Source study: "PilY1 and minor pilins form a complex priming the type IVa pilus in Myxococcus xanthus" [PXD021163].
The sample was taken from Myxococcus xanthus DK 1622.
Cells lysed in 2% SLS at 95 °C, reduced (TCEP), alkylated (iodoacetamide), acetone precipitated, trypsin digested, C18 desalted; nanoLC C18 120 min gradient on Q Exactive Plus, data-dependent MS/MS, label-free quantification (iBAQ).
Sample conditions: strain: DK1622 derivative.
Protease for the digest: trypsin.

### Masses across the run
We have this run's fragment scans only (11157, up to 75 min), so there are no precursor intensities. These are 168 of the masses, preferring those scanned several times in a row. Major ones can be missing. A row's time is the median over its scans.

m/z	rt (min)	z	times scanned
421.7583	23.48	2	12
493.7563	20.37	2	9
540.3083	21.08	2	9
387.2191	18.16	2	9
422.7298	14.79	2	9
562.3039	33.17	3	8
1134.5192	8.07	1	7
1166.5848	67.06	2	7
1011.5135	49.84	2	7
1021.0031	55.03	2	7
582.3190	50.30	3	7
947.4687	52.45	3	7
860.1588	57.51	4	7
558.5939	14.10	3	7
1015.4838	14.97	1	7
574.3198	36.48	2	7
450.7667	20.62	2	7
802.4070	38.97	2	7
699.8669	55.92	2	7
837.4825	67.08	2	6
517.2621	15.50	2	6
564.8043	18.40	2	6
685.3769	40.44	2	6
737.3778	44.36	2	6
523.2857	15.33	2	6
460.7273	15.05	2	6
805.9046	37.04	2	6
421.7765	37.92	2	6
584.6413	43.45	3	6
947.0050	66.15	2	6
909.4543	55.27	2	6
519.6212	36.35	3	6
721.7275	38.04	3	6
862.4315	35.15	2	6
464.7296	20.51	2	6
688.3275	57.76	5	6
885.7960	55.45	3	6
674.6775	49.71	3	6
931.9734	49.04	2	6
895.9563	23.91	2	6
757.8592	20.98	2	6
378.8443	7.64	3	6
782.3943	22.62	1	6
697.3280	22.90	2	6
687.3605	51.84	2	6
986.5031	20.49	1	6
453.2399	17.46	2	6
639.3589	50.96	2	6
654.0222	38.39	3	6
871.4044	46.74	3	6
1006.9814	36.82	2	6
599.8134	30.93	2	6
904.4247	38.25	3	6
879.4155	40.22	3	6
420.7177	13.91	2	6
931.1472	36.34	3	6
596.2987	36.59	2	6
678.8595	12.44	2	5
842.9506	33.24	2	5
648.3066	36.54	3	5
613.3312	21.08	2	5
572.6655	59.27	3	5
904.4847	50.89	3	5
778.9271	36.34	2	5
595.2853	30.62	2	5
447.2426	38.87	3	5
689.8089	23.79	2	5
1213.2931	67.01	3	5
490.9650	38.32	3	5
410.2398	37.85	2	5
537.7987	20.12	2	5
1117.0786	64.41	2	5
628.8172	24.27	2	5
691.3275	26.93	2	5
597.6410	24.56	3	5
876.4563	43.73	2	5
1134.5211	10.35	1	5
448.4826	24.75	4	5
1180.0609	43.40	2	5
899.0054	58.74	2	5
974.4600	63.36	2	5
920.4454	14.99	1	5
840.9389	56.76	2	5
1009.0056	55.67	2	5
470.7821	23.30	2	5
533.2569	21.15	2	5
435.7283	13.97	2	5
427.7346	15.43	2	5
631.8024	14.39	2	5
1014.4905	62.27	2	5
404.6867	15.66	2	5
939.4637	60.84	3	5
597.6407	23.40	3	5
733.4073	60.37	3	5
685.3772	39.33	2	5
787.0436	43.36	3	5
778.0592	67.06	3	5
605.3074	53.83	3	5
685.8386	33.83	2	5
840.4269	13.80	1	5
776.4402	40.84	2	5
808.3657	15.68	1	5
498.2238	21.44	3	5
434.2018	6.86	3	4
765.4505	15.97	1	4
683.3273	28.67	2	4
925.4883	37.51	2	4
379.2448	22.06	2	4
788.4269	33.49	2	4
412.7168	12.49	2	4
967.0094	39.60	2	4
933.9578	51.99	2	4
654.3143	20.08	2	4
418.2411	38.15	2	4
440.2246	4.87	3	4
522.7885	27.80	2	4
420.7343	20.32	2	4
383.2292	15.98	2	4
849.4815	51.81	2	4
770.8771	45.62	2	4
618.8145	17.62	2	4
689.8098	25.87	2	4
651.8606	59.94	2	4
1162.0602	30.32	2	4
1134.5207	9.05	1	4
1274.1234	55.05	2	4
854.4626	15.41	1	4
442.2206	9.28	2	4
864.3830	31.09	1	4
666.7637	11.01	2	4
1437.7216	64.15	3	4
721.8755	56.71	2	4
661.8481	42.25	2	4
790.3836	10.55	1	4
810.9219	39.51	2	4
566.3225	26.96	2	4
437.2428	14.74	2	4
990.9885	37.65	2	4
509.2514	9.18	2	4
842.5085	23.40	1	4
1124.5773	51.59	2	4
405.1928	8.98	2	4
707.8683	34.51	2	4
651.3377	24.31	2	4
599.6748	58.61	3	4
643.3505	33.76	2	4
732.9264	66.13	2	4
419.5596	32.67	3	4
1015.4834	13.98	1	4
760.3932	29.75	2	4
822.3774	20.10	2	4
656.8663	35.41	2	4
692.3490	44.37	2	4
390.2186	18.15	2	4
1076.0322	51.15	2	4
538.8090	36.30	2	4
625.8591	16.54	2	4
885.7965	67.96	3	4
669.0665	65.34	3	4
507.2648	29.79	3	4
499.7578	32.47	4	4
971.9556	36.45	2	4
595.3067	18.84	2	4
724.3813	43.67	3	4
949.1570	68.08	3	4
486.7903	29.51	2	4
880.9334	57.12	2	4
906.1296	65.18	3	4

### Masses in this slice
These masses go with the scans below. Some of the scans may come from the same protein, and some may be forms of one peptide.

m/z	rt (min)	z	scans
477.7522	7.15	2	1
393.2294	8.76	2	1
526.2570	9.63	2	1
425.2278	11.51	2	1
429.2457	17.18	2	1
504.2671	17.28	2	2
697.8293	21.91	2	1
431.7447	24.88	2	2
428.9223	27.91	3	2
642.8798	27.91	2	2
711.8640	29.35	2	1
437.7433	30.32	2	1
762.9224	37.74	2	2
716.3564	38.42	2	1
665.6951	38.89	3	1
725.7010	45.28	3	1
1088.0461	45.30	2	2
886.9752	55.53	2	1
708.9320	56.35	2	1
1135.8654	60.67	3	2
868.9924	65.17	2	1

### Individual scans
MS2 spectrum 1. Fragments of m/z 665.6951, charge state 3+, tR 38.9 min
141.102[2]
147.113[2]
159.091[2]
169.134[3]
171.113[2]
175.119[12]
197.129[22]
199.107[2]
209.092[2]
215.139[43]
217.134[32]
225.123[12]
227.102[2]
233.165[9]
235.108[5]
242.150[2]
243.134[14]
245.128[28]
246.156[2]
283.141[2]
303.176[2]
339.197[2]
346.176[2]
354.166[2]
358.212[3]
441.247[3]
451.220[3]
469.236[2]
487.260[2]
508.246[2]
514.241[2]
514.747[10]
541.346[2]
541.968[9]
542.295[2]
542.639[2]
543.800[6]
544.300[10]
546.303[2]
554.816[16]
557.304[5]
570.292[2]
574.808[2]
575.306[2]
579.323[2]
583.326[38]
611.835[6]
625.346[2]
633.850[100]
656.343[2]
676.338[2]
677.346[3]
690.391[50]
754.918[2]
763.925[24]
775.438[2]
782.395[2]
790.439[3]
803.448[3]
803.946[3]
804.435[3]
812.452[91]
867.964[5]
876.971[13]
Matched peaks: 633.850 (y13^2+), 812.452 (y16^2+), 690.391 (y14^2+), 215.139 (a2), 583.326 (y12^2+), 217.134 (internal PF-CO), 245.128 (internal PF), 763.925 (y15^2+), 554.816 (y11^2+), 243.134 (b2), 876.971 (y17^2+), 175.119 (y1), 225.123 (b2-H2O), 541.968 (y16^3+), 867.964 (y17-H2O^2+), 557.304 (y5), 803.946 (y16-NH3^2+), 451.220 (b4-H2O), 358.212 (internal PFI), 803.448 (y16-H2O^2+), 209.092 (internal EP-H2O), 227.102 (internal EP), 575.306 (y12-NH3^2+ iso1), 546.303 (y11-NH3^2+), 354.166 (b3-H2O), 171.113 (internal PT-CO), 242.150 (internal GAI), 574.808 (y12-NH3^2+), 754.918 (y15-H2O^2+), 199.107 (internal PT), 283.141 (internal PGGA)
Match: EIEPFITGPGGAIRPTPSR (50%); else EIEPFLTGPGGAIRPTPSR (50%)

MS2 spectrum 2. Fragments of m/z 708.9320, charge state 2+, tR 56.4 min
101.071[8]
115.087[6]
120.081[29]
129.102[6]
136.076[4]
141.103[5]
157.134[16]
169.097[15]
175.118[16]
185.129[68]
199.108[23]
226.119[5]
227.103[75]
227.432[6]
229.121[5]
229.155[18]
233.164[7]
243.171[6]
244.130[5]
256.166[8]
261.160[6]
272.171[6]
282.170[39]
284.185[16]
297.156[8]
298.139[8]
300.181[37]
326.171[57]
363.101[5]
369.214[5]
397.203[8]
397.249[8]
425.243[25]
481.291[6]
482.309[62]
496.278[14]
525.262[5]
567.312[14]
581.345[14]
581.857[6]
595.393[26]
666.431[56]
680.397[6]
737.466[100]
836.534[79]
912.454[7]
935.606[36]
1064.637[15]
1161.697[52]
Matched peaks: 737.466 (y7), 836.534 (y8), 227.103 (internal PE), 185.129 (b2), 482.309 (y4), 326.171 (internal PEV), 666.431 (y6), 1161.697 (y11), 935.606 (y9), 595.393 (y5), 199.108 (internal PE-CO), 157.134 (a2), 175.118 (y1), 1064.637 (y10), 169.097 (internal AP), 496.278 (internal PEVVA), 567.312 (internal PEVVAA), 298.139 (internal APE), 256.166 (b3), 680.397 (b7), 272.171 (y2), 141.103 (internal AP-CO)
Match: LAAPEVVAAIPLPR (99%)

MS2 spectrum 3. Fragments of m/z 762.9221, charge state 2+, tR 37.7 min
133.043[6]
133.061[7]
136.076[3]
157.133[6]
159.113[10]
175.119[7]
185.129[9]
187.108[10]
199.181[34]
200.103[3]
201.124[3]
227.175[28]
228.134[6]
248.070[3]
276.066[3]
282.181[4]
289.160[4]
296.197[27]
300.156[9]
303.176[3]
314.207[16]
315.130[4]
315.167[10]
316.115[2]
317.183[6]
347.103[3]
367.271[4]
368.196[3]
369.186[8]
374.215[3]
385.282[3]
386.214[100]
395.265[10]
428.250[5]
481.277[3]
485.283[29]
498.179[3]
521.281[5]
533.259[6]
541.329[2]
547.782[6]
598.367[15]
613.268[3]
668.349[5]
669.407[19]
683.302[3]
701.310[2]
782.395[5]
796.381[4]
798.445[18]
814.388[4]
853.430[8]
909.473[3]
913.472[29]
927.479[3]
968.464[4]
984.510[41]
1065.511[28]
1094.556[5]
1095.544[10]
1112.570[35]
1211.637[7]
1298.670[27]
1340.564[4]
Matched peaks: 386.214 (y4), 984.510 (y10), 1112.570 (y11), 199.181 (a2), 913.472 (y9), 485.283 (y5), 227.175 (b2), 296.197 (b3-H2O), 1298.670 (y13), 669.407 (y7), 798.445 (y8), 314.207 (b3), 598.367 (y6), 159.113 (internal SV-CO), 315.167 (internal SVQ), 1095.544 (y11-NH3), 395.265 (b4-H2O), 187.108 (internal SV), 185.129 (internal AI), 369.186 (y4-NH3), 1211.637 (y12), 175.119 (y1), 547.782 (y11-H2O^2+), 157.133 (internal AI-CO), 228.134 (internal VQ), 1094.556 (y11-H2O), 428.250 (internal LSVQ), 315.130 (internal QAD), 289.160 (y3), 200.103 (internal QA), 201.124 (internal LS), 927.479 (b9), 909.473 (b9-H2O), 316.115 (internal ADE), 541.329 (b5)
Match: ILSVQADEAIVPGGR (99%)

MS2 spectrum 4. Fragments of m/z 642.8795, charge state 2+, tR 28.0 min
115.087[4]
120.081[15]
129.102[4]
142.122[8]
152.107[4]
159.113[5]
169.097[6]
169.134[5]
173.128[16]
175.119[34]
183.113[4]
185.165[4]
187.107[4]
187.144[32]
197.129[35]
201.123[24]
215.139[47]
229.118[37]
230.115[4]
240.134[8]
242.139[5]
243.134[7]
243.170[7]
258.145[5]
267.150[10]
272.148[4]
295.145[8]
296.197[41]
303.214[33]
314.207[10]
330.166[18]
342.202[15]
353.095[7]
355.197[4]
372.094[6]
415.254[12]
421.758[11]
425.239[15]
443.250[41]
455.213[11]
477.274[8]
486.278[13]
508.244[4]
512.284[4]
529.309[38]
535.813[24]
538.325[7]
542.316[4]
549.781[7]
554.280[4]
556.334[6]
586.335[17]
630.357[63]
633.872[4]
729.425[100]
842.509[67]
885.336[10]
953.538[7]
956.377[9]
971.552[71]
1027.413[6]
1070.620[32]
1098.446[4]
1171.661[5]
Matched peaks: 729.425 (y6), 971.552 (y8), 842.509 (y7), 630.357 (y5), 215.139 (b2), 296.197 (b3-H2O), 443.250 (b4), 529.309 (y4), 229.118 (internal VE), 197.129 (b2-H2O), 175.119 (y1), 303.214 (y2), 1070.620 (y9), 187.144 (a2), 201.123 (internal TV), 535.813 (y9^2+), 330.166 (internal TVE), 586.335 (y10^2+), 173.128 (internal TV-CO), 342.202 (internal VEI), 425.239 (b4-H2O), 486.278 (y8^2+), 415.254 (a4), 421.758 (y7^2+), 314.207 (b3), 477.274 (y8-H2O^2+), 240.134 (internal EK-H2O), 243.134 (internal EI), 953.538 (y8-H2O), 538.325 (b5-H2O), 556.334 (b5), 1171.661 (y10), 258.145 (internal EK), 355.197 (internal PEK), 633.872 (prec-H2O^2+), 183.113 (internal TV-H2O), 512.284 (y4-NH3)
Match: LTVEIVTPEKR (99%)

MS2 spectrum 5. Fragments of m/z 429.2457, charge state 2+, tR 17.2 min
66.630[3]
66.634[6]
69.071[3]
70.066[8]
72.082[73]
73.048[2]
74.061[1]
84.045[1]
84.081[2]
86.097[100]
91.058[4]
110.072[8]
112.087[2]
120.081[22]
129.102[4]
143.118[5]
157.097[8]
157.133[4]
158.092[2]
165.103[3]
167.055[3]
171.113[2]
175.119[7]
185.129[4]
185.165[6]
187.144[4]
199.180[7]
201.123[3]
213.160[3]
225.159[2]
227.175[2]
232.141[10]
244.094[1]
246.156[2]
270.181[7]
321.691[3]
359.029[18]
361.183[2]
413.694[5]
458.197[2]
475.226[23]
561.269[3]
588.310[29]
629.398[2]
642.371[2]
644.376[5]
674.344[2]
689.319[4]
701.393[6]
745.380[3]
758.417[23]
Matched peaks: 86.097 (immonium L/I), 72.082 (immonium V), 588.310 (y5), 758.417 (y7), 475.226 (y4), 232.141 (y2), 157.097 (b2), 199.180 (internal II-CO), 175.119 (y1), 270.181 (b3), 701.393 (y6), 143.118 (internal GI-CO), 129.102 (a2), 112.087 (immonium R-NH3), 158.092 (y1-NH3), 458.197 (y4-NH3), 171.113 (internal GI), 361.183 (y3), 227.175 (internal II), 84.045 (immonium E-H2O), 244.094 (internal NE)
Match: VGIINEGR (99%)

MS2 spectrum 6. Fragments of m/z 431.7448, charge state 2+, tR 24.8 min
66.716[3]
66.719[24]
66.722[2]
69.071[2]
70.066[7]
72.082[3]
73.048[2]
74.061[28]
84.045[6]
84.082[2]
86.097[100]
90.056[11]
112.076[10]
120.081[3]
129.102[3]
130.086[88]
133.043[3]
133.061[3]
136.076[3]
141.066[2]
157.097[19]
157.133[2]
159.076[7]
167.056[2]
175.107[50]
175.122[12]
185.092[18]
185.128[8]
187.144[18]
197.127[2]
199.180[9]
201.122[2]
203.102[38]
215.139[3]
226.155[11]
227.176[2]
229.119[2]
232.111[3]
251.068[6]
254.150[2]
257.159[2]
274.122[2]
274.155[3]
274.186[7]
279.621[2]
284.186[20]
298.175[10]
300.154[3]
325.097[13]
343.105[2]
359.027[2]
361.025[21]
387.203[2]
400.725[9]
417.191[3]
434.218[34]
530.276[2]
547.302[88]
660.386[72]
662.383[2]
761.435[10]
Matched peaks: nothing assigned
Match: no peptide assigned

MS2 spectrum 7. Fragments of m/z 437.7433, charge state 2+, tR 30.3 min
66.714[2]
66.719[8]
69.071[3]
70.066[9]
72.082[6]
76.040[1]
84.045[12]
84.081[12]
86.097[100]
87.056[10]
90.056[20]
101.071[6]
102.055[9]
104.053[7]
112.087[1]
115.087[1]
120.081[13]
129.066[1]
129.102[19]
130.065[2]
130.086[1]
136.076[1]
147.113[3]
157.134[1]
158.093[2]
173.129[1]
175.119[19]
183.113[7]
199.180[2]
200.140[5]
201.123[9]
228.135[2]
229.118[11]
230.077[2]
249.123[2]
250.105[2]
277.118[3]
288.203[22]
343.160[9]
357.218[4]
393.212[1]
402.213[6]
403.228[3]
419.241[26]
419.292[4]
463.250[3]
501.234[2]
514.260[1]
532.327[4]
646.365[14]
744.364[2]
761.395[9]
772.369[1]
Matched peaks: 86.097 (immonium L/I), 419.241 (y3), 175.119 (y1), 646.365 (y5), 120.081 (immonium F), 229.118 (b2), 87.056 (immonium N), 761.395 (y6), 343.160 (b3), 201.123 (a2), 70.066 (immonium P), 402.213 (y3-NH3), 200.140 (internal NI-CO), 532.327 (y4), 230.077 (internal DN), 744.364 (y6-NH3), 228.135 (internal NI), 158.093 (y1-NH3), 112.087 (immonium R-NH3)
Match: LDNIPFR (99%)

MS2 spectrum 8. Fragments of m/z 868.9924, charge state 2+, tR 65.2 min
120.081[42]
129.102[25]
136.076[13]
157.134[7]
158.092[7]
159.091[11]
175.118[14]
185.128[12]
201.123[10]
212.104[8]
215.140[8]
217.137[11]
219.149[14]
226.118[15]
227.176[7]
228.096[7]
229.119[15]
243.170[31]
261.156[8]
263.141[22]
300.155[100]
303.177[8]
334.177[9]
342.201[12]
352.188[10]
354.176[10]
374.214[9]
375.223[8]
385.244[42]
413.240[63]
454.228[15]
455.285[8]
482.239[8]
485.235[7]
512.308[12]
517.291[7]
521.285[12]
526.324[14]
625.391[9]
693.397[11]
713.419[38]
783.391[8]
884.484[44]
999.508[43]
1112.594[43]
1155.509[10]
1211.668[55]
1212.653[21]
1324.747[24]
Matched peaks: 300.155 (b3), 413.240 (b4), 1211.668 (y11), 884.484 (y8), 999.508 (y9), 1112.594 (y10), 385.244 (a4), 713.419 (y6), 243.170 (y2-NH3), 129.102 (y1-H2O), 1324.747 (y12), 229.119 (internal DL), 454.228 (internal PLQD), 526.324 (b5), 185.128 (b2), 342.201 (internal DLI), 201.123 (internal DL-CO), 625.391 (b6), 375.223 (y3), 212.104 (internal NP), 227.176 (internal LI), 157.134 (a2)
Match: LADLIVLDGNPLQDLK (99%)

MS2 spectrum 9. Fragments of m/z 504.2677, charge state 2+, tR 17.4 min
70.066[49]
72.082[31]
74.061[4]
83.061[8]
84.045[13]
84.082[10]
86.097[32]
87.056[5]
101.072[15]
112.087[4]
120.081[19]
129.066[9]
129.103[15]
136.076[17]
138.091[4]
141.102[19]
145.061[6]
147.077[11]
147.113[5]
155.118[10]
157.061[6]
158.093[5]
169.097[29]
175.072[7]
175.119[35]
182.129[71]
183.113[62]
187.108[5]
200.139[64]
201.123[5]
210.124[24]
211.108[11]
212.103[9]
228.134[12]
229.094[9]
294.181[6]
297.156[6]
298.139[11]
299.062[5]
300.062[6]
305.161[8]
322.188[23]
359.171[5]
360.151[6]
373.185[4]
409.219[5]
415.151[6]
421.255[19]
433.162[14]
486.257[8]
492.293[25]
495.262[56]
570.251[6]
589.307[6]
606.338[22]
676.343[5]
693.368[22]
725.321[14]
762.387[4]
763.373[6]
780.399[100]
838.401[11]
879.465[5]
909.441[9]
Matched peaks: 780.399 (y7), 200.139 (a2), 495.262 (prec-H2O^2+), 175.119 (y1), 72.082 (immonium V), 169.097 (internal VS-H2O), 492.293 (y4), 210.124 (b2-H2O), 322.188 (y2), 606.338 (y5), 693.368 (y6), 120.081 (immonium F), 421.255 (y3), 101.072 (a1), 84.045 (immonium Q-NH3), 228.134 (b2), 298.139 (b3-NH3), 147.077 (internal SS-CO), 211.108 (b2-NH3), 305.161 (y2-NH3), 175.072 (internal SS), 157.061 (internal SS-H2O), 570.251 (b6-NH3), 763.373 (y7-NH3), 297.156 (b3-H2O), 360.151 (internal SSNA), 589.307 (y5-NH3), 158.093 (y1-NH3), 676.343 (y6-NH3), 879.465 (y8), 187.108 (internal VS), 87.056 (immonium N), 762.387 (y7-H2O), 112.087 (immonium R-NH3)
Match: QVSSNAVFR (99%)

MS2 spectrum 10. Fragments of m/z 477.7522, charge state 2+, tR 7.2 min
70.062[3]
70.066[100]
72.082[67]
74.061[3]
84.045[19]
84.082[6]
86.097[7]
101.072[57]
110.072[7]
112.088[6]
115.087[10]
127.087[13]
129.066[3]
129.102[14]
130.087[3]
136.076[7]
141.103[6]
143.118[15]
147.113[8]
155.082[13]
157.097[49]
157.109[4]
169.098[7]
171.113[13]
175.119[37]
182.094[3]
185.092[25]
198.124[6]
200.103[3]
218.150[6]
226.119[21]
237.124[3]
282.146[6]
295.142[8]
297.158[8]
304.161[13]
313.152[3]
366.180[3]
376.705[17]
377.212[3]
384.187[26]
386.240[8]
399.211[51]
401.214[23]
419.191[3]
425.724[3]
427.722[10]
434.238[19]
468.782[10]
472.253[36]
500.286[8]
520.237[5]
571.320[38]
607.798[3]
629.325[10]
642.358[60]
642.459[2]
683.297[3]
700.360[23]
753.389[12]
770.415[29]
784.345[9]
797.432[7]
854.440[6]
Matched peaks: 70.066 (immonium P), 72.082 (immonium V), 642.358 (y6), 101.072 (immonium Q), 157.097 (a2), 571.320 (y5), 175.119 (y1), 472.253 (y4), 770.415 (y7), 384.187 (b4), 185.092 (b2), 401.214 (y3), 226.119 (internal PQ), 434.238 (y8^2+), 84.045 (immonium E-H2O), 376.705 (y7-H2O^2+), 143.118 (internal AV-CO), 304.161 (y2), 171.113 (internal AV), 753.389 (y7-NH3), 295.142 (b3-H2O), 297.158 (internal PQA), 169.098 (internal AP), 112.088 (immonium R-NH3), 198.124 (internal PQ-CO), 141.103 (internal AP-CO), 157.109 (y1-H2O), 366.180 (b4-H2O), 425.724 (y8-NH3^2+), 313.152 (b3), 200.103 (internal QA)
Match: SPQAVAPER (99%)

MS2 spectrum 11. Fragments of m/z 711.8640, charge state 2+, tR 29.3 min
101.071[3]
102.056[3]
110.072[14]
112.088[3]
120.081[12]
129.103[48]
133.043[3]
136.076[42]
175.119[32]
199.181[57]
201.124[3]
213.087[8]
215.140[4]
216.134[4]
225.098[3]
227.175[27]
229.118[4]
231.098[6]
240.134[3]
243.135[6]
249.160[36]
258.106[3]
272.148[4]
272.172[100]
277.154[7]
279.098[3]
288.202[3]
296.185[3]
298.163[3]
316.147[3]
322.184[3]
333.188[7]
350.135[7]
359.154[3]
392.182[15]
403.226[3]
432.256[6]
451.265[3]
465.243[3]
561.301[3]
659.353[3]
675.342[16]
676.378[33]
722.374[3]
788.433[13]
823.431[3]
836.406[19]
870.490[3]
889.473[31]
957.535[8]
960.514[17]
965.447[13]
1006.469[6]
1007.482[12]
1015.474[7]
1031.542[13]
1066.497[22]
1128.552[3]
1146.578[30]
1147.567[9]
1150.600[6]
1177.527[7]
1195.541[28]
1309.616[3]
Matched peaks: 136.076 (immonium Y), 249.160 (a2), 175.119 (y1), 889.473 (y8), 1146.578 (y11), 960.514 (y9), 675.342 (y6), 392.182 (b3), 1031.542 (y10), 788.433 (y7), 1147.567 (b11), 350.135 (internal YDA), 277.154 (b2), 333.188 (y3), 432.256 (y4), 561.301 (y5), 359.154 (internal DAAT), 258.106 (internal DAA), 102.056 (immonium E), 1128.552 (y11-H2O), 112.088 (immonium R-NH3)
Match: LYDAATLNEVGTR (99%)

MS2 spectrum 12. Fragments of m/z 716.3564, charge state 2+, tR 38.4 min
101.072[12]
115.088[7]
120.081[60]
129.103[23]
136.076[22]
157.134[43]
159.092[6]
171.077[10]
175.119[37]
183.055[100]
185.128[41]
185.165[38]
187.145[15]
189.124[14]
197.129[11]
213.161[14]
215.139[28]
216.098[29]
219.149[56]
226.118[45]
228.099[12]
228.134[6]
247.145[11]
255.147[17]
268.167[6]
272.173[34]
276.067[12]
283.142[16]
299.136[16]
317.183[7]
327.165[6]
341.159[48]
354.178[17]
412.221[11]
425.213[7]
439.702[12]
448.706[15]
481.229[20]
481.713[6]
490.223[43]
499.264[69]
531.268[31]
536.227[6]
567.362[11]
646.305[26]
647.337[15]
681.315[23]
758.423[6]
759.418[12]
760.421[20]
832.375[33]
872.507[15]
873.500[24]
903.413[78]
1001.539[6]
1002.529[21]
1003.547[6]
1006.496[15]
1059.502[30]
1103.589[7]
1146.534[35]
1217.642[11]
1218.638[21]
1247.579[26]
Matched peaks: 903.413 (y7), 157.134 (a2), 185.128 (b2), 175.119 (y1), 1146.534 (y10), 272.173 (y2), 832.375 (y6), 531.268 (y4), 1059.502 (y9), 646.305 (y5), 1247.579 (y11), 255.147 (y2-NH3), 101.072 (immonium Q), 412.221 (b5-H2O), 228.134 (internal GVA), 159.092 (immonium W), 268.167 (b3-H2O)
Match: ALTSGVAWDMQPR (99%)

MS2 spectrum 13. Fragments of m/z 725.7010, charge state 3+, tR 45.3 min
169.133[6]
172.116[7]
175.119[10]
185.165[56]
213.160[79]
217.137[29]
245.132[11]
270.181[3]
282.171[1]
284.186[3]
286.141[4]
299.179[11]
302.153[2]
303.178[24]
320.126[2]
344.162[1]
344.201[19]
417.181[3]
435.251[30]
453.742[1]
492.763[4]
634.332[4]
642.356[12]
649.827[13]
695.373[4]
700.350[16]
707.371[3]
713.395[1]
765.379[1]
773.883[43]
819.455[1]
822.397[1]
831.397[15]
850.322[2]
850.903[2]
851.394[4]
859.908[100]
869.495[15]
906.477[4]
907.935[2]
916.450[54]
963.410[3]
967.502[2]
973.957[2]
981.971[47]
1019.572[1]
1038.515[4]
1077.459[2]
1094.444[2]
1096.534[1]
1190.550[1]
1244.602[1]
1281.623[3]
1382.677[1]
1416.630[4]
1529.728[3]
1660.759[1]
Matched peaks: 859.908 (y15^2+), 213.160 (b2), 185.165 (a2), 916.450 (y16^2+), 981.971 (y17^2+), 773.883 (y13^2+), 435.251 (y7^2+), 217.137 (internal LM-CO), 303.178 (y2), 344.201 (b3), 700.350 (y12^2+), 831.397 (y14^2+), 869.495 (y7), 649.827 (y11^2+), 642.356 (y5), 245.132 (internal LM), 175.119 (y1), 851.394 (y15-NH3^2+), 492.763 (y8^2+), 286.141 (internal LGD), 1038.515 (y18^2+), 417.181 (internal MLGD), 1529.728 (y13-NH3), 1281.623 (y11-NH3), 850.903 (y15-H2O^2+), 967.502 (y8-NH3), 907.935 (y16-NH3^2+), 302.153 (internal MLG), 320.126 (internal GDF), 1096.534 (y9-NH3), 1382.677 (y12-NH3), 822.397 (y14-H2O^2+)
Match: VLMLGDFTGQEDARPLEQR (99%)

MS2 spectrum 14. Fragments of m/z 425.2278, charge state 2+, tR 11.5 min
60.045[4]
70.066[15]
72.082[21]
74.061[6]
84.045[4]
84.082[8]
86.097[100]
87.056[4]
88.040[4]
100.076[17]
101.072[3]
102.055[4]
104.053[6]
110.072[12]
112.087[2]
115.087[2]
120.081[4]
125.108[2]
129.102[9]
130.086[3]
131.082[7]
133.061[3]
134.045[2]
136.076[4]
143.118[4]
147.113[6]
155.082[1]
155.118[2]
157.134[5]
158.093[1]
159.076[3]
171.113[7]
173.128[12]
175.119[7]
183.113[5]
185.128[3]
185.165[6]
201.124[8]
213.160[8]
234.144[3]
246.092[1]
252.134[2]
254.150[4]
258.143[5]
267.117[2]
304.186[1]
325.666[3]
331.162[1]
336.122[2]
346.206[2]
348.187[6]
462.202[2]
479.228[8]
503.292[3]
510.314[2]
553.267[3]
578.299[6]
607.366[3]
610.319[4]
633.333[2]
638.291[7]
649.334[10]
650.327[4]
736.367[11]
Matched peaks: 86.097 (immonium L/I), 72.082 (immonium V), 173.128 (a2), 736.367 (y7), 649.334 (y6), 129.102 (y1-H2O), 201.124 (b2), 479.228 (y4), 84.082 (immonium K-NH3), 171.113 (internal AV), 131.082 (internal SA-CO), 104.053 (immonium M), 348.187 (y3), 578.299 (y5), 147.113 (y1), 183.113 (b2-H2O), 258.143 (internal SAV), 87.056 (immonium N), 143.118 (internal AV-CO), 60.045 (immonium S), 254.150 (b3-H2O), 159.076 (internal SA), 234.144 (y2), 130.086 (y1-NH3), 462.202 (y4-NH3), 246.092 (internal MN), 331.162 (y3-NH3)
Match: LSAVMNSK (99%)

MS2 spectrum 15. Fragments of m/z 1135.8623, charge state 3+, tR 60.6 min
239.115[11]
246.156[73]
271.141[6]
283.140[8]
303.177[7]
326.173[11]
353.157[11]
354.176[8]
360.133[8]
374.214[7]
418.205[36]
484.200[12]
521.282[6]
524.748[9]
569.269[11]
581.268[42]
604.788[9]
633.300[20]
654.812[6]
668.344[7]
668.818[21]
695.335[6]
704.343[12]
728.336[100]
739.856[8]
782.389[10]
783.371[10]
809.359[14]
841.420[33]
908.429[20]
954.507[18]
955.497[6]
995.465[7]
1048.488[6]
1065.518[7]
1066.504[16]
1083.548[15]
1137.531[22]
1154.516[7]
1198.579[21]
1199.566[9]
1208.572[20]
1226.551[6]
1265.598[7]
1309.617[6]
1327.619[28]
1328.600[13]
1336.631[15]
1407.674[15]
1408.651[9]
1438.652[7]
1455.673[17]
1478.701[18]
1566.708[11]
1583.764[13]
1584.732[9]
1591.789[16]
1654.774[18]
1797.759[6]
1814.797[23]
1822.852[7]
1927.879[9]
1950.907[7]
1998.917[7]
Matched peaks: 728.336 (y6), 246.156 (y2), 581.268 (y5), 418.205 (y4), 841.420 (y7), 1327.619 (y11), 1814.797 (y15), 1137.531 (b11), 668.818 (b14^2+), 1198.579 (y10), 1208.572 (b12), 633.300 (b13^2+), 908.429 (b8), 1654.774 (y14), 954.507 (y8), 1478.701 (b16), 1455.673 (y12), 1066.504 (b10), 1591.789 (b17), 1083.548 (y9), 1336.631 (b14), 1407.674 (b15), 809.359 (b7), 704.343 (b15^2+), 484.200 (b4), 353.157 (b3), 239.115 (b2), 1566.708 (y13-NH3), 569.269 (b11^2+), 326.173 (internal PLD), 783.371 (y13-H2O^2+), 524.748 (b10-H2O^2+), 1927.879 (y16), 604.788 (b12^2+), 360.133 (internal C(+57.02)AQ), 739.856 (b16^2+), 1998.917 (y17), 995.465 (b9), 1950.907 (b20), 1438.652 (y12-NH3), 1822.852 (b19), 1265.598 (b13), 1797.759 (y15-NH3), 1226.551 (b24^2+), 1048.488 (b10-H2O), 1309.617 (y11-H2O), 695.335 (b15-H2O^2+), 271.141 (internal AAAG)
Match: THNMPLDVSAAAGAAALC(+57.02)AQQEDELIFYGDAR (99%)

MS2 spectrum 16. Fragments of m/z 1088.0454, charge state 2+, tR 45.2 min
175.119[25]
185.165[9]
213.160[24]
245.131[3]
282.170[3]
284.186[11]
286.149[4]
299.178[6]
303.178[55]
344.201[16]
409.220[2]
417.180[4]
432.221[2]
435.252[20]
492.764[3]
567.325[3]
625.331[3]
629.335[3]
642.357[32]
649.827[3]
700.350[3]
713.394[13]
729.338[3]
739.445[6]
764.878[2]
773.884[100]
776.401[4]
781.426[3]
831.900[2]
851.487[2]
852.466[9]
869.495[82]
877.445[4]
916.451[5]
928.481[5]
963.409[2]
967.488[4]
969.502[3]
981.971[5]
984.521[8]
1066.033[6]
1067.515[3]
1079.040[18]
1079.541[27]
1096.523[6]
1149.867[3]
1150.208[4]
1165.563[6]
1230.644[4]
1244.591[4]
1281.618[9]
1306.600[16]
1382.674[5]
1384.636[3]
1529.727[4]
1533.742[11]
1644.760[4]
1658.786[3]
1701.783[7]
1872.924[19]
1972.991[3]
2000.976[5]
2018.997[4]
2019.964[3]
The same neutral mass as scan 13, in a different charge state and at about the same time. Shared peaks include that scan's y2, y5, y7, y11^2+, y12^2+, y13^2+, y16^2+ and y17^2+.
Matched peaks: 773.884 (y13^2+), 869.495 (y7), 303.178 (y2), 642.357 (y5), 1079.541 (prec-NH3^2+), 175.119 (y1), 213.160 (b2), 1872.924 (b17), 1079.040 (prec-H2O^2+), 344.201 (b3), 1306.600 (b12), 1533.742 (b14), 852.466 (y7-NH3), 1281.618 (y11-NH3), 185.165 (a2), 984.521 (y8), 1701.783 (y15-NH3), 981.971 (y17^2+), 1382.674 (y12-NH3), 916.451 (y16^2+), 2000.976 (b18), 286.149 (y2-NH3), 1529.727 (y13-NH3), 877.445 (b8), 417.180 (internal MLGD), 967.488 (y8-NH3), 1644.760 (y14-NH3), 776.401 (b7), 625.331 (y5-NH3), 700.350 (y12^2+), 649.827 (y11^2+), 781.426 (y6-NH3), 629.335 (b6), 245.131 (internal LM), 1972.991 (a18), 432.221 (y3), 851.487 (y7-H2O), 764.878 (y13-H2O^2+)
Match: VLMLGDFTGQEDARPLEQR (99%)

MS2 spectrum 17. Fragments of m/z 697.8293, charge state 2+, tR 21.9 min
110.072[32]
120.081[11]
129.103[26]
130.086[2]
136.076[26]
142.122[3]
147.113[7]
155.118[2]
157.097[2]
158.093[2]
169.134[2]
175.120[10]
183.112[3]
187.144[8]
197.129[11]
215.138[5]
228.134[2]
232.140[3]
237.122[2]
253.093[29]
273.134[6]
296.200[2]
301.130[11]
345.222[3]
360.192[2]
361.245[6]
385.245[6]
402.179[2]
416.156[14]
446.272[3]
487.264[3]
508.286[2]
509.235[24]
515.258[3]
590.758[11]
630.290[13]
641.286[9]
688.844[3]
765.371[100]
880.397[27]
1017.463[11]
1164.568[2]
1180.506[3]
Matched peaks: 765.371 (y6), 110.072 (immonium H), 253.093 (internal HD), 880.397 (y7), 136.076 (immonium Y), 509.235 (y8^2+), 416.156 (internal YHD), 630.290 (b5), 1017.463 (y8), 197.129 (b2-H2O), 590.758 (y9^2+), 301.130 (internal YH), 175.120 (y1), 641.286 (y10^2+), 187.144 (a2), 273.134 (internal YH-CO), 215.138 (b2), 487.264 (a4), 232.140 (y2), 1180.506 (y9), 515.258 (b4), 345.222 (y3), 402.179 (internal TYH), 508.286 (y4), 360.192 (b3-H2O), 158.093 (y1-NH3)
Match: LTYHDPC(+57.02)YLGR (99%)

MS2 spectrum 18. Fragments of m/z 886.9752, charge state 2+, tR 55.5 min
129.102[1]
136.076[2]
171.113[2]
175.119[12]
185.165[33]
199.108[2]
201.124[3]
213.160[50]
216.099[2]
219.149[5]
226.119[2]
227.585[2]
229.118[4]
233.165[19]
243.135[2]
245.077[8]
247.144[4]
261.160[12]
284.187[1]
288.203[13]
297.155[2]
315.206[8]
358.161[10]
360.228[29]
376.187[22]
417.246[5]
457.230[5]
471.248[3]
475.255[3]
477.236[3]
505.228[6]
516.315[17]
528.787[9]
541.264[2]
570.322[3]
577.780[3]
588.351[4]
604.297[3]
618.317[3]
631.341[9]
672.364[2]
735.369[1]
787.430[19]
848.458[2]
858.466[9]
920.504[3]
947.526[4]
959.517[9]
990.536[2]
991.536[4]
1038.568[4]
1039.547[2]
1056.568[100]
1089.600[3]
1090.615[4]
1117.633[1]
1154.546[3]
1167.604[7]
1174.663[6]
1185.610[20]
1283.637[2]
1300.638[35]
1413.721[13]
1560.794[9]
Matched peaks: 1056.568 (y10), 213.160 (b2), 1300.638 (y12), 185.165 (a2), 360.228 (b3), 376.187 (internal FLD), 1185.610 (y11), 787.430 (y7), 233.165 (internal FL-CO), 516.315 (y4), 288.203 (y2), 1413.721 (y13), 261.160 (internal FL), 175.119 (y1), 358.161 (internal LDE), 1560.794 (y14), 528.787 (y10^2+), 959.517 (y9), 858.466 (y8), 631.341 (y5), 245.077 (internal DE), 1167.604 (y11-H2O), 505.228 (internal FLDE), 457.230 (internal DVEL), 417.246 (y3), 219.149 (internal VF-CO), 247.144 (internal VF), 229.118 (internal LD), 201.124 (internal LD-CO), 475.255 (internal VFLD), 541.264 (internal PTAGVD), 243.135 (internal EL), 171.113 (internal PT-CO), 1039.547 (y10-NH3), 199.108 (internal PT)
Match: LVFLDEPTAGVDVELR (99%)

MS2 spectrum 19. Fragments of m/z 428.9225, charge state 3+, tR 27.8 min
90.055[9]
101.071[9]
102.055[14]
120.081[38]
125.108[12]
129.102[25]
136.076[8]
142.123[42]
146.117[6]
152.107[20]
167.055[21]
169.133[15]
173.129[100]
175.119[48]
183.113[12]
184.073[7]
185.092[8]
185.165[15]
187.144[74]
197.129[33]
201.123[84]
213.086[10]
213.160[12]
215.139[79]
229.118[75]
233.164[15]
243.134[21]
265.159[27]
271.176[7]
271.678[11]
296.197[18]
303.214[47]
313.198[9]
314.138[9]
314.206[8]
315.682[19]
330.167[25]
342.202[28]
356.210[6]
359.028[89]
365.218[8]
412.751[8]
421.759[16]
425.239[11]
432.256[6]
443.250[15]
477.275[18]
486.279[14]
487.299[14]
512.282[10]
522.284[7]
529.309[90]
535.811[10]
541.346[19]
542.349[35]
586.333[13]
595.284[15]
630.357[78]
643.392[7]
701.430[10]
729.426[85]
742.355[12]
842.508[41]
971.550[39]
The same neutral mass as scan 4, in a different charge state and at about the same time. Recurring here: that scan's y5, y6, y7, y7^2+, y8, y8^2+, y9^2+ and y10^2+.
Matched peaks: 173.129 (internal TV-CO), 529.309 (y4), 729.426 (y6), 201.123 (internal TV), 215.139 (b2), 630.357 (y5), 229.118 (internal VE), 187.144 (a2), 175.119 (y1), 303.214 (y2), 842.508 (y7), 971.550 (y8), 197.129 (b2-H2O), 342.202 (internal VEI), 265.159 (y4^2+), 330.167 (internal TVE), 243.134 (internal EI), 315.682 (y5^2+), 477.275 (y8-H2O^2+), 296.197 (b3-H2O), 421.759 (y7^2+), 185.165 (internal IV-CO), 443.250 (b4), 486.279 (y8^2+), 102.055 (immonium E), 586.333 (y10^2+), 183.113 (internal TV-H2O), 213.160 (internal IV), 425.239 (b4-H2O), 535.811 (y9^2+), 512.282 (y4-NH3), 412.751 (y7-H2O^2+), 314.206 (b3), 365.218 (y6^2+), 356.210 (y6-H2O^2+), 432.256 (y3)
Match: LTVEIVTPEKR (99%)

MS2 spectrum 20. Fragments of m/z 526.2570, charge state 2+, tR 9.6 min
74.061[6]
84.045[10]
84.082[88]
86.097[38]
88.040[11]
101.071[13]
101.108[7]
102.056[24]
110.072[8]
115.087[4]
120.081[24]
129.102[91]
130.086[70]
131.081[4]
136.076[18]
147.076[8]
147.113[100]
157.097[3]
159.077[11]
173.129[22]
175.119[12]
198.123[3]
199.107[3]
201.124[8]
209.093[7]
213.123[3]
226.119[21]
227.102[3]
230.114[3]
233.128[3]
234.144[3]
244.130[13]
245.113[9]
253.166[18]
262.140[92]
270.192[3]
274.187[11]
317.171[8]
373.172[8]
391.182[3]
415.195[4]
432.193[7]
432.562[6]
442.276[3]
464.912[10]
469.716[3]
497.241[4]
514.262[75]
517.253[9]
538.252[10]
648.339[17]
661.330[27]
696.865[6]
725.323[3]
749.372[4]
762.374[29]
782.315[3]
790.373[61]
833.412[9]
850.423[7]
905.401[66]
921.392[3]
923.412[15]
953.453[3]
Matched peaks: 147.113 (y1), 262.140 (y2), 129.102 (y1-H2O), 84.082 (immonium K-NH3), 514.262 (b4), 130.086 (y1-NH3), 905.401 (b7), 790.373 (b6), 86.097 (immonium L/I), 762.374 (a6), 661.330 (b5), 102.056 (immonium E), 120.081 (immonium F), 253.166 (b2-NH3), 244.130 (y2-H2O), 88.040 (immonium D), 84.045 (immonium E-H2O), 538.252 (y4), 517.253 (prec-H2O^2+), 245.113 (y2-NH3), 373.172 (y3-H2O), 101.108 (immonium K), 921.392 (y7-NH3), 782.315 (y6), 270.192 (b2), 469.716 (y7^2+), 391.182 (y3)
Match: IREDFEDK (99%)

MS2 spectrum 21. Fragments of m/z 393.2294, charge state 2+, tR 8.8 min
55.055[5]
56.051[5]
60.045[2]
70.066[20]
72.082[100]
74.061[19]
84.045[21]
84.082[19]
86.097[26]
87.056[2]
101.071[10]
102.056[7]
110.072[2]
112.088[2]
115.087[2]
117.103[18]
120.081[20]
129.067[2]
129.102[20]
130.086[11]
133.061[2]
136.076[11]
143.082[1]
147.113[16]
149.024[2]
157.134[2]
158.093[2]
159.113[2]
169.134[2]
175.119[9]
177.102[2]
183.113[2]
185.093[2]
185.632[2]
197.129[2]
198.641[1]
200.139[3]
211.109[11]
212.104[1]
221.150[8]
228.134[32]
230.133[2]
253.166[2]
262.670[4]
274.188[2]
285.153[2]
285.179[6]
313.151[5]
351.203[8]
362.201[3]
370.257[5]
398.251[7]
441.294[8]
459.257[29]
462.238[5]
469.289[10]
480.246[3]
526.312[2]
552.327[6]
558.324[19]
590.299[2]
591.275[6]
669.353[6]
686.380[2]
Matched peaks: 72.082 (immonium V), 228.134 (b2), 459.257 (y5), 84.045 (immonium Q-NH3), 70.066 (immonium P), 129.102 (y1-H2O), 84.082 (immonium K-NH3), 558.324 (y6), 147.113 (y1), 130.086 (y1-NH3), 211.109 (b2-NH3), 101.071 (immonium Q), 669.353 (y7-NH3), 313.151 (internal PSGA), 362.201 (y4), 200.139 (a2), 230.133 (y5^2+), 60.045 (immonium S), 129.067 (internal GA), 169.134 (internal VP-CO), 686.380 (y7), 185.093 (internal PS), 197.129 (internal VP)
Match: VQVPSGAK (99%)
Probably mixed in: LRGAATQEGFK, 3+, precursor 393.22. Ions: 351.203 (y3), 398.251 (b4), 469.289 (b5), 480.246 (y4)

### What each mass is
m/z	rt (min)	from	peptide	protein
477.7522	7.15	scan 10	SPQAVAPER	WD40-like repeat/amidohydrolase domain protein (Q1DG65)
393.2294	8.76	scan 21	VQVPSGAK	WD40-like repeat/amidohydrolase domain protein (Q1DG65)
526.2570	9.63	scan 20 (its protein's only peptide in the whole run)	IREDFEDK	Adventurous gliding motility protein CglF (Q1D2U7) (rests on one peptide)
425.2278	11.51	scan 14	LSAVMNSK	Iron-sulfur cluster binding protein (Q1DFK7)
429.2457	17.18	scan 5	VGIINEGR	ABC transporter, ATP-binding protein (Q1DEV0)
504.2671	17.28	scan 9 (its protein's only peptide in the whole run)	QVSSNAVFR	Fibronectin type III domain protein (Q1D993) (rests on one peptide)
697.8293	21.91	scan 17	LTYHDPC(+57.02)YLGR	Iron-sulfur cluster binding protein (Q1DFK7)
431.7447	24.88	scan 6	unlabelled	-
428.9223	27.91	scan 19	LTVEIVTPEKR	atpC
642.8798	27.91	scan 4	LTVEIVTPEKR	atpC
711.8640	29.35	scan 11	LYDAATLNEVGTR	WD40-like repeat/amidohydrolase domain protein (Q1DG65)
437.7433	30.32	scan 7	LDNIPFR	Iron-sulfur cluster binding protein (Q1DFK7)
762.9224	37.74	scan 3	ILSVQADEAIVPGGR	atpC
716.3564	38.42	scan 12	ALTSGVAWDMQPR	WD40-like repeat/amidohydrolase domain protein (Q1DG65)
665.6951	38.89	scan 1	EIEPFITGPGGAIRPTPSR (I or L uncertain)	WD40-like repeat/amidohydrolase domain protein (Q1DG65)
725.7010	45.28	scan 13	VLMLGDFTGQEDARPLEQR	Type VI secretion system-associated protein (Q1D305)
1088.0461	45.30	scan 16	VLMLGDFTGQEDARPLEQR	Type VI secretion system-associated protein (Q1D305)
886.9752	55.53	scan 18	LVFLDEPTAGVDVELR	ABC transporter, ATP-binding protein (Q1DEV0)
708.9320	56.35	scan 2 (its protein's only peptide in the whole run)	LAAPEVVAAIPLPR	O-methyltransferase (Q1CXX7) (rests on one peptide)
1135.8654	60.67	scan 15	THNMPLDVSAAAGAAALC(+57.02)AQQEDELIFYGDAR	encA
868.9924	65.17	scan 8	LADLIVLDGNPLQDLK	WD40-like repeat/amidohydrolase domain protein (Q1DG65)

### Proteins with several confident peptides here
- Scans 1, 8, 10, 11, 12 and 21: 6 peptides of WD40-like repeat/amidohydrolase domain protein (MXAN_0075, Q1DG65). These scans cover residues 52-64, 203-221, 318-326, 665-672, 985-1000 and 1014-1026 of its 1057 residues.
- Scans 3, 4 and 19: 2 peptides of ATP synthase epsilon chain (atpC, Q1CX38). These scans cover residues 4-29 of its 136 residues.
- Scans 5 and 18: 2 peptides of ABC transporter, ATP-binding protein (MXAN_0554, Q1DEV0). These scans cover residues 155-170 and 204-211 of its 310 residues.
- Scans 7, 14 and 17: 3 peptides of Iron-sulfur cluster binding protein (MXAN_0286, Q1DFK7). These scans cover residues 37-43 and 563-581 of its 735 residues.